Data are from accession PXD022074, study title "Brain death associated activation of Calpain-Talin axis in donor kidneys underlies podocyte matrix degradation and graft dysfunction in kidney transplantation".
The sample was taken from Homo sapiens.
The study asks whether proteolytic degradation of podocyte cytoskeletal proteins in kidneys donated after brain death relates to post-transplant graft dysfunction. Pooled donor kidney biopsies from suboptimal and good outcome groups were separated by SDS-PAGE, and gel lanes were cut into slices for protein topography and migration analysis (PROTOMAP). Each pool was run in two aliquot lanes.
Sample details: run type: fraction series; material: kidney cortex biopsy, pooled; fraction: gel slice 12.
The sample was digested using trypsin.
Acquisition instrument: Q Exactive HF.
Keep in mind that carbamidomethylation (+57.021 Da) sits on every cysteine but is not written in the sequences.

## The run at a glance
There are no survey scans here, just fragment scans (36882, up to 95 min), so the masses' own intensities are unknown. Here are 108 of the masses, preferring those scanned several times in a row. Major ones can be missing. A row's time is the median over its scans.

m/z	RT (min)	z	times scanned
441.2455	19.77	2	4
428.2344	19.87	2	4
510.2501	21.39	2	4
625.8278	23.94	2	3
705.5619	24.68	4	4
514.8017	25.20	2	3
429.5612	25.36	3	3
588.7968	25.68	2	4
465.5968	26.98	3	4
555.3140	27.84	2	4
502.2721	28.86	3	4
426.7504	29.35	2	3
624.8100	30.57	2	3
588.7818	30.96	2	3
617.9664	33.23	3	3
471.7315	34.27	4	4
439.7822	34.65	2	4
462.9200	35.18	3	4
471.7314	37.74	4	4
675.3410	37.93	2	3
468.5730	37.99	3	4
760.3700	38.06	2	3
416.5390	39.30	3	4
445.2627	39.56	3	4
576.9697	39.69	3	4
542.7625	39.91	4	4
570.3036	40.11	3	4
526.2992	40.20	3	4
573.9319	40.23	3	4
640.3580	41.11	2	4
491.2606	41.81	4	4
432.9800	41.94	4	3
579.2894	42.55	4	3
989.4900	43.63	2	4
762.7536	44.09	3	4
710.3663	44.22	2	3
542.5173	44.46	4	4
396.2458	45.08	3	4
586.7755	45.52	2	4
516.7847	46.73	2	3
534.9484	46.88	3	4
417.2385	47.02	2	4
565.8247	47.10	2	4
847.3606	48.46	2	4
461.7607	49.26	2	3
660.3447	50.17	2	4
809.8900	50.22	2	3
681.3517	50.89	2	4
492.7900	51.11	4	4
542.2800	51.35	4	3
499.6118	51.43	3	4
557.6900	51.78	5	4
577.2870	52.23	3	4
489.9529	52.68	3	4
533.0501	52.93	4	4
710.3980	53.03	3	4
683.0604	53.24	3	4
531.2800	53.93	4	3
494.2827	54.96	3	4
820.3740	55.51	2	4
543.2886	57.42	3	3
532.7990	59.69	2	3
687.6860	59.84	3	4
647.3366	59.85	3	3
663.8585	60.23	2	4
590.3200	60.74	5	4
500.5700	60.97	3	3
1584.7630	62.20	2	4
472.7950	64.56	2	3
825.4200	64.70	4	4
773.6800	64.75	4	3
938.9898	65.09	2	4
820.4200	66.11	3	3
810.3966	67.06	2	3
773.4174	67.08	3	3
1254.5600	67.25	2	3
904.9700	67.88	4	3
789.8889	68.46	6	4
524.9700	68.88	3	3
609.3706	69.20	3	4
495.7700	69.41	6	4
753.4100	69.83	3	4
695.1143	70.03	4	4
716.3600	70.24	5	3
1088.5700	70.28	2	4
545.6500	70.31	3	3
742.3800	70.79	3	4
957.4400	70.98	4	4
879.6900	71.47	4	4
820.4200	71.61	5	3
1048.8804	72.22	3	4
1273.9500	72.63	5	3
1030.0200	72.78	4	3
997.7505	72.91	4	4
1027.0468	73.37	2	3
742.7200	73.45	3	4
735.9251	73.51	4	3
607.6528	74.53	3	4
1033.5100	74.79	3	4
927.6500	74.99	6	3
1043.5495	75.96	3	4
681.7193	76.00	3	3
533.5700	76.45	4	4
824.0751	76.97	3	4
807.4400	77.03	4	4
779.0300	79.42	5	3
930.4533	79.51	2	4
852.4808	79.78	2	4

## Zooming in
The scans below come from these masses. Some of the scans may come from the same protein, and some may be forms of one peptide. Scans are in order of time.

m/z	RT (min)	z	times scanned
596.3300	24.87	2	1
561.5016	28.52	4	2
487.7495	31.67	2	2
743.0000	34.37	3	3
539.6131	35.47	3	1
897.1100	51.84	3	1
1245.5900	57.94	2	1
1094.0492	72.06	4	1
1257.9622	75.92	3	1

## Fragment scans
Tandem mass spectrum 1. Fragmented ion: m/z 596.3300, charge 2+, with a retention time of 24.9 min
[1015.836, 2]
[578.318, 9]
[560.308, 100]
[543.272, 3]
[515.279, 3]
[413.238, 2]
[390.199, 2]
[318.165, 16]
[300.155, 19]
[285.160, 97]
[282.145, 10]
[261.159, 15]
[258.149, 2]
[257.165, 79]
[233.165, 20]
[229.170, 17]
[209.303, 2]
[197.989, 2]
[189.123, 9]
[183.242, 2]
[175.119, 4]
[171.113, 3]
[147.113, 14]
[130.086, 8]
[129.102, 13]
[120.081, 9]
Peptide: VANKKNFENK [toss-up]
Protein: 5'-3' exoribonuclease 1 (XRN1, Q8IZH2), if the peptide is right
Marked peaks: 120.081 -> imm F, 129.102 -> y1-18, 130.086 -> y1-17, 147.113 -> y1, 171.113 -> b2, 257.165 -> a3, 261.159 -> y2, 285.160 -> b3, 390.199 -> y3

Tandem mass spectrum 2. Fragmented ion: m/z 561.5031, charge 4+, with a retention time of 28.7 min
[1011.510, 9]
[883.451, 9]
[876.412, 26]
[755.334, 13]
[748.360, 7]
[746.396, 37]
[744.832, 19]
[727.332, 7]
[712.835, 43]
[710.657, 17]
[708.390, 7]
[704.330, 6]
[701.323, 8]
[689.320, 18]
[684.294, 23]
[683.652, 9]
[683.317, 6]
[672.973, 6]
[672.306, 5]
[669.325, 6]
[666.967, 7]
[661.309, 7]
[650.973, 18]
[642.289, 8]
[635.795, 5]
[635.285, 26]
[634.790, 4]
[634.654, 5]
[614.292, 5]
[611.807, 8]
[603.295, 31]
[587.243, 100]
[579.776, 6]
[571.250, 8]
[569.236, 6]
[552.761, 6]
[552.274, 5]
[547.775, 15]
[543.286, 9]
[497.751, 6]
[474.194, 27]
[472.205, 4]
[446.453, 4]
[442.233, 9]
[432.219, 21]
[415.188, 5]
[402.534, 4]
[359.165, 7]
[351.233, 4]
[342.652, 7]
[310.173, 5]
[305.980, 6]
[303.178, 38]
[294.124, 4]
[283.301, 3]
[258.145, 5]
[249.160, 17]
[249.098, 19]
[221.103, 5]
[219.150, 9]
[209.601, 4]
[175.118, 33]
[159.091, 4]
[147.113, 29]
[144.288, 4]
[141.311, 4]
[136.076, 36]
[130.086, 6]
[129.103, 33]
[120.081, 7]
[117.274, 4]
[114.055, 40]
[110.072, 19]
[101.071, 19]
Peptide: [Acetyl]-ADSRDPASDQM[Oxidation]QHWKEQR [near certain]
Protein: Catalase (CAT, P04040)
Marked peaks: 101.071 -> imm Q, 110.072 -> imm H, 114.055 -> b1, 159.091 -> imm W, 175.118 -> y1, 258.145 -> KE internal, 294.124 -> b5^2+, 303.178 -> y2, 342.652 -> b6^2+, 359.165 -> DSR internal, 415.188 -> y3-17, 432.219 -> y3, 442.233 -> y6^2+, 474.194 -> DSRD internal, 497.751 -> y7-17^2+, 543.286 -> y4-17, 547.775 -> y8-64^2+, 569.236 -> b5-18, 579.776 -> y8^2+, 587.243 -> b5, 634.790 -> y9-18^2+, 635.285 -> y9-17^2+, 669.325 -> y10-64^2+, 672.306 -> y16^3+, 684.294 -> b6, 701.323 -> y10^2+, 710.657 -> y17^3+, 712.835 -> y11-64^2+, 727.332 -> a7, 744.832 -> y11^2+, 746.396 -> y5, 755.334 -> b7, 883.451 -> y6, 1011.510 -> y7

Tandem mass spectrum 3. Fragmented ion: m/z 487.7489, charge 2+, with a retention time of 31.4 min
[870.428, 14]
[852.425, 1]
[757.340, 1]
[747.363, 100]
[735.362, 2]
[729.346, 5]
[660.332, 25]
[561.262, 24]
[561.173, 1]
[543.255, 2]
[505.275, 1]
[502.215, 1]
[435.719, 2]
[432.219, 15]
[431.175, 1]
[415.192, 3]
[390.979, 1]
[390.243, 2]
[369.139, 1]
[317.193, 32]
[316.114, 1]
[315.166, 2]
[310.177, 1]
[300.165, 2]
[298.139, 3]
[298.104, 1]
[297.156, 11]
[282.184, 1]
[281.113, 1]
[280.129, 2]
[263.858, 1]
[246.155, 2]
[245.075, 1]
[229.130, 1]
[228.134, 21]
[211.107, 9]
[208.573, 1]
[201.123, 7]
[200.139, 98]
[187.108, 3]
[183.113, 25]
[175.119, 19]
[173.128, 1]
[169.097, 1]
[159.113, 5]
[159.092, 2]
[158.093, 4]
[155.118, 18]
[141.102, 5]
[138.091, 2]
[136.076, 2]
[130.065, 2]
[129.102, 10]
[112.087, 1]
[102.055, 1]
Peptide: NLSVEDAAR [near certain]
Protein: Catalase (CAT, P04040)
Marked peaks: 102.055 -> imm E, 112.087 -> imm R-17, 158.093 -> y1-17, 159.113 -> SV-28 internal, 169.097 -> SV-18 internal, 173.128 -> LS-28 internal, 175.119 -> y1, 183.113 -> LS-18 internal, 187.108 -> SV internal, 200.139 -> a2, 201.123 -> LS internal, 211.107 -> b2-17, 228.134 -> b2, 229.130 -> y2-17, 245.075 -> ED internal, 246.155 -> y2, 297.156 -> b3-18, 298.104 -> EDA-18 internal, 298.139 -> b3-17, 300.165 -> y3-17, 315.166 -> b3, 316.114 -> EDA internal, 317.193 -> y3, 415.192 -> y4-17, 431.175 -> SVED internal, 432.219 -> y4, 543.255 -> y5-18, 561.262 -> y5, 660.332 -> y6, 729.346 -> b7, 747.363 -> y7

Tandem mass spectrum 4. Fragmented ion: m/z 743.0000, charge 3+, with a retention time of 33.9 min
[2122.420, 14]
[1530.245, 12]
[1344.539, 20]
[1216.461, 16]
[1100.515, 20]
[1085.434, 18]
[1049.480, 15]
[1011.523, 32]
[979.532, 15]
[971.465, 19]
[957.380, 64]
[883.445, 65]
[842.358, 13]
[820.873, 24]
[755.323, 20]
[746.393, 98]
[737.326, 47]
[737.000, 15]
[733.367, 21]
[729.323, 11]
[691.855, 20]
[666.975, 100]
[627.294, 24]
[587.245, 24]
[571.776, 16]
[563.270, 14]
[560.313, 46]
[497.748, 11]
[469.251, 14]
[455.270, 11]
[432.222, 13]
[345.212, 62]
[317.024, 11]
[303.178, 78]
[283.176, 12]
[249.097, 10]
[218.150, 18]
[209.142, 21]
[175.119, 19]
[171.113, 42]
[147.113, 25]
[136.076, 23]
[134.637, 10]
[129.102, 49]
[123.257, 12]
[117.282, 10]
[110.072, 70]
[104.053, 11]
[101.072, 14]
Against scan 2, this peptide measures about 16.01 Da lighter. Recurring here: that scan's b5, b7, y1, y2, y3, y5, y6 and y7. Moved by the same mass, divided by the ion's charge: scan 2's y8^2+ to 571.776, y16^3+ to 666.975.
Peptide: [Acetyl]-ADSRDPASDQMQHWKEQR [near certain]
Protein: Catalase (CAT, P04040)
Marked peaks: 101.072 -> imm Q, 104.053 -> imm M, 110.072 -> imm H, 175.119 -> y1, 303.178 -> y2, 432.222 -> y3, 497.748 -> y7-17^2+, 560.313 -> y4, 563.270 -> y8-17^2+, 571.776 -> y8^2+, 587.245 -> b5, 627.294 -> y9-17^2+, 666.975 -> y16^3+, 737.000 -> p-18^3+, 737.326 -> p-17^3+, 746.393 -> y5, 755.323 -> b7, 820.873 -> y13^2+, 842.358 -> b8, 883.445 -> y6, 957.380 -> b9, 1011.523 -> y7, 1085.434 -> b10, 1216.461 -> b11, 1344.539 -> b12

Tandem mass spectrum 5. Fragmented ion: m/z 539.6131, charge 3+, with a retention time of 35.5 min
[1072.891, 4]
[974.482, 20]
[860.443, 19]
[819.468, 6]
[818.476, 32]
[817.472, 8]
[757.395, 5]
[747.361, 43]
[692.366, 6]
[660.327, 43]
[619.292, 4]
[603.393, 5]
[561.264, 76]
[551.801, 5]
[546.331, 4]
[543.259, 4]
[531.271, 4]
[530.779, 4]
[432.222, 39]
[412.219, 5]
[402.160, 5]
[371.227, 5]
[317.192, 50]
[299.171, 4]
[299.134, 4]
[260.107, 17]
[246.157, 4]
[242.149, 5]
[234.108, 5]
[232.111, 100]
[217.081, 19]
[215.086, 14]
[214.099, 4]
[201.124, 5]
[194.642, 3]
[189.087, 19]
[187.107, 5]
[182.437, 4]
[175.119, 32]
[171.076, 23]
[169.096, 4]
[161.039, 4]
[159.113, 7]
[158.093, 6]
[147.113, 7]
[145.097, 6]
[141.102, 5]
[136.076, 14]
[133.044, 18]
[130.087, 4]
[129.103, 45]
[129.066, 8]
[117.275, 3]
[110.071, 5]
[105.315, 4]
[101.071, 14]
Relative to scan 3, this peptide measures about 642.33 Da heavier. The peaks in common include scan 3's y1, y2, y3, y4, y5, y6 and y7.
Peptide: TDQGIKNLSVEDAAR [near certain]
Protein: Catalase (CAT, P04040)
Marked peaks: 101.071 -> imm Q, 158.093 -> y1-17, 159.113 -> SV-28 internal, 169.096 -> SV-18 internal, 175.119 -> y1, 187.107 -> SV internal, 189.087 -> a2, 201.124 -> LS internal, 217.081 -> b2, 246.157 -> y2, 299.171 -> QGI internal, 317.192 -> y3, 402.160 -> b4, 432.222 -> y4, 543.259 -> y5-18, 551.801 -> y10^2+, 561.264 -> y5, 660.327 -> y6, 692.366 -> y13-17^2+, 747.361 -> y7, 757.395 -> b7, 860.443 -> y8, 974.482 -> y9

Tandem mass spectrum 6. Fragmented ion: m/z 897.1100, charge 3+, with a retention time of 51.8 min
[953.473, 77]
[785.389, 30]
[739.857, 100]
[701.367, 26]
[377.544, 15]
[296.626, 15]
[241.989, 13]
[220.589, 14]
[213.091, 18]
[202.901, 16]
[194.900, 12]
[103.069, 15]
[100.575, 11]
Peptide: AKAAEMVPDLPSPPMEAPAPASNPSGR as its M+1 isotope [toss-up]
Protein: TOM1-like protein 2 (TOM1L2, Q6ZVM7), if the peptide is right
Marked peaks: 100.575 -> b2^2+, 701.367 -> b7, 739.857 -> y15^2+, 785.389 -> y8, 953.473 -> y10

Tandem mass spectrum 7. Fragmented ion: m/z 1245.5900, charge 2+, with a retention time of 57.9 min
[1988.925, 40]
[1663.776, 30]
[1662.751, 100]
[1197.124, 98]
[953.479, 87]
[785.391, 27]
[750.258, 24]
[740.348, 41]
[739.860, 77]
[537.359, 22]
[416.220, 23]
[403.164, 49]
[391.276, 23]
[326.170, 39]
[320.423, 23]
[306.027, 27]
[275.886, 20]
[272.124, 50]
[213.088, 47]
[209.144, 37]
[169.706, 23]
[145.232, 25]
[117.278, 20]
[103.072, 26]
Peptide: no reliable match

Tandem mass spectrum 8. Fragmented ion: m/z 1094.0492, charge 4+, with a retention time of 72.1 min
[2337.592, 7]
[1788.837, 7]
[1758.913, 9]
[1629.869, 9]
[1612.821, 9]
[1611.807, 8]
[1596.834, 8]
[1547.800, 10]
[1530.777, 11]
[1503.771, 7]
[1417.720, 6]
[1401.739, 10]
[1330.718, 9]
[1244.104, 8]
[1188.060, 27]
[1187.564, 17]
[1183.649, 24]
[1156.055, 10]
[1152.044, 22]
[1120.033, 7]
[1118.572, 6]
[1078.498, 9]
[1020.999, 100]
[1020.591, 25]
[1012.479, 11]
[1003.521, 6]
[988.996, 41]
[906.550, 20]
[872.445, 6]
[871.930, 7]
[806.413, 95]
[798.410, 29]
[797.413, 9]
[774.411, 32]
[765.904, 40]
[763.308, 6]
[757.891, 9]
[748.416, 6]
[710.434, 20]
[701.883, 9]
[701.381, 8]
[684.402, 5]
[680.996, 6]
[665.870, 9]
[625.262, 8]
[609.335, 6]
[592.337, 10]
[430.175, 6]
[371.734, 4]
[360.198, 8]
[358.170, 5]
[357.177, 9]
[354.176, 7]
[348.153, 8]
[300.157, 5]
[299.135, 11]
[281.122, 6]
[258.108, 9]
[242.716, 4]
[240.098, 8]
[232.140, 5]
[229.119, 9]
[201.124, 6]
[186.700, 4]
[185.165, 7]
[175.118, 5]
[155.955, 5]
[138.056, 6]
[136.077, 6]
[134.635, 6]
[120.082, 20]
Peptide: LVLNRNPVNYFAEVEQIAFDPSNMPPGIEASPDKM[Oxidation]LQGR [near certain]
Protein: Catalase (CAT, P04040)
Marked peaks: 120.082 -> imm F, 136.077 -> imm Y, 175.118 -> y1, 185.165 -> a2, 201.124 -> EV-28 internal, 229.119 -> EV internal, 232.140 -> y2, 240.098 -> EQ-18 internal, 258.108 -> EQ internal, 281.122 -> PSN-18 internal, 299.135 -> PSN internal, 300.157 -> AEV internal, 348.153 -> FAE internal, 357.177 -> VEQ internal, 360.198 -> y3, 430.175 -> PSNM internal, 592.337 -> b10^2+, 665.870 -> b11^2+, 680.996 -> y19^3+, 701.381 -> b12^2+, 701.883 -> b12^2+ iso1, 710.434 -> b6, 748.416 -> y6, 757.891 -> y14^2+, 765.904 -> b13^2+, 774.411 -> y15-64^2+, 797.413 -> y15-18^2+, 806.413 -> y15^2+, 871.930 -> y16^2+, 906.550 -> b8, 988.996 -> y19-64^2+, 1012.479 -> y19-17^2+, 1020.591 -> b9, 1020.999 -> y19^2+, 1078.498 -> y20^2+, 1118.572 -> y10, 1152.044 -> y21^2+, 1183.649 -> b10, 1187.564 -> y22^2+, 1188.060 -> y22^2+ iso1, 1244.104 -> y23^2+, 1330.718 -> b11, 1401.739 -> b12, 1417.720 -> y13, 1530.777 -> b13, 1611.807 -> y15, 1612.821 -> b14-17, 1629.869 -> b14, 1758.913 -> b15

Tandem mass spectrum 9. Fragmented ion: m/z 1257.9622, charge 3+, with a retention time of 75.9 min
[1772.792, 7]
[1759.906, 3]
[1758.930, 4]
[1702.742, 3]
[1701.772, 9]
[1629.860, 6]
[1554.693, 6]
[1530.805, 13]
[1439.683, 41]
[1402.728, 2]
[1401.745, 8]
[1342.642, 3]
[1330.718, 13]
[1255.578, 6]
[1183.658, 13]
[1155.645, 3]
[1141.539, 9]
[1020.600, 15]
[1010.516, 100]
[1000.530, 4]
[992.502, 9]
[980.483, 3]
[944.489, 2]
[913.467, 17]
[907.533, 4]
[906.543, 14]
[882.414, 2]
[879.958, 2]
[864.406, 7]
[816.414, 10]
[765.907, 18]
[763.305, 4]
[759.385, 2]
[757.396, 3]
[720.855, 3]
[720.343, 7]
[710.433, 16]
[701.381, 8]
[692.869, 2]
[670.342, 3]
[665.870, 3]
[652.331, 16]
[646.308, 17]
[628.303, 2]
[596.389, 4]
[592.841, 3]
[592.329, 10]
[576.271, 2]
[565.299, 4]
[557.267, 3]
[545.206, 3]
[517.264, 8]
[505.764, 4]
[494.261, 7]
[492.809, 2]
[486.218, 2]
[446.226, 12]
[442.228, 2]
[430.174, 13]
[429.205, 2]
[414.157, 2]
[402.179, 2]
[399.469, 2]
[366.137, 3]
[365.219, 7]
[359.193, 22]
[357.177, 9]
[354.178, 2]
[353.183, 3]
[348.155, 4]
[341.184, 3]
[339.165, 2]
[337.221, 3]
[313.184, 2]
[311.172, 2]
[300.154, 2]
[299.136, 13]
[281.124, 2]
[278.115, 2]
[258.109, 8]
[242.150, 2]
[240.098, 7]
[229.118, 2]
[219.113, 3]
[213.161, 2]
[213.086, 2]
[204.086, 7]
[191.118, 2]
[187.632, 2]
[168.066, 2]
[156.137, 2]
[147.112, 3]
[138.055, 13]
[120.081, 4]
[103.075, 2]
Against scan 8, the neutral mass is about 601.30 Da lighter. Recurring here: that scan's b11, b11^2+, b12, b12^2+, b13, b13^2+, b14 and b15. Moved by the same mass, divided by the ion's charge: scan 8's y6 to 147.112 (y1 here), y10 to 517.264 (y5 here), y13 to 816.414 (y8 here), y15 to 1010.516 (y10 here), y15^2+ to 505.764 (y10^2+ here).
Peptide: LVLNRNPVNYFAEVEQIAFDPSNMPPGIEASPDK [near certain]
Protein: Catalase (CAT, P04040)
Marked peaks: 120.081 -> imm F, 147.112 -> y1, 191.118 -> FA-28 internal, 213.086 -> DP internal, 213.161 -> b2, 219.113 -> FA internal, 229.118 -> EV internal, 240.098 -> EQ-18 internal, 242.150 -> QI internal, 258.109 -> EQ internal, 278.115 -> NY internal, 281.124 -> PSN-18 internal, 299.136 -> PSN internal, 300.154 -> AEV internal, 311.172 -> NPV internal, 339.165 -> VEQ-18 internal, 341.184 -> y3-18, 348.155 -> FAE internal, 357.177 -> VEQ internal, 359.193 -> y3, 365.219 -> PPGI internal, 429.205 -> y4-17, 430.174 -> PSNM internal, 442.228 -> EQIA internal, 446.226 -> y4, 486.218 -> EVEQ internal, 494.261 -> PPGIE internal, 505.764 -> y10^2+, 517.264 -> y5, 565.299 -> PPGIEA internal, 592.329 -> b10^2+, 596.389 -> b5, 628.303 -> y12^2+, 646.308 -> y6, 665.870 -> b11^2+, 692.869 -> b12-17^2+, 701.381 -> b12^2+, 710.433 -> b6, 720.343 -> y14^2+, 757.396 -> b13-17^2+, 759.385 -> y7, 765.907 -> b13^2+, 816.414 -> y8, 879.958 -> b15^2+, 906.543 -> b8, 913.467 -> y9, 992.502 -> y10-18, 1000.530 -> b17^2+, 1010.516 -> y10, 1020.600 -> b9, 1141.539 -> y11, 1183.658 -> b10, 1255.578 -> y12, 1330.718 -> b11, 1342.642 -> y13, 1401.745 -> b12, 1439.683 -> y14, 1530.805 -> b13, 1554.693 -> y15, 1629.860 -> b14, 1701.772 -> y16, 1758.930 -> b15, 1772.792 -> y17

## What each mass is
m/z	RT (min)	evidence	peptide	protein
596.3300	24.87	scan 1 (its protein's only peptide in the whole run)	VANKKNFENK (uncertain)	XRN1, if the peptide is right (rests on one peptide)
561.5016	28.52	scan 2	[Acetyl]-ADSRDPASDQM[Oxidation]QHWKEQR	CAT
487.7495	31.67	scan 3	NLSVEDAAR	CAT
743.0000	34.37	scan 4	[Acetyl]-ADSRDPASDQMQHWKEQR	CAT
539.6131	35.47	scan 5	TDQGIKNLSVEDAAR	CAT
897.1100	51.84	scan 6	AKAAEMVPDLPSPPMEAPAPASNPSGR as its M+1 isotope (uncertain)	TOM1L2, if the peptide is right
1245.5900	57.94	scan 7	unassigned	-
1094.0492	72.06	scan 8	LVLNRNPVNYFAEVEQIAFDPSNMPPGIEASPDKM[Oxidation]LQGR	CAT
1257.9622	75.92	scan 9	LVLNRNPVNYFAEVEQIAFDPSNMPPGIEASPDK	CAT

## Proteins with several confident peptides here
- Scans 2, 3, 4, 5, 8 and 9: 5 peptides of Catalase (CAT, P04040). These scans cover residues 2-19, 238-252 and 316-354 of its 527 residues.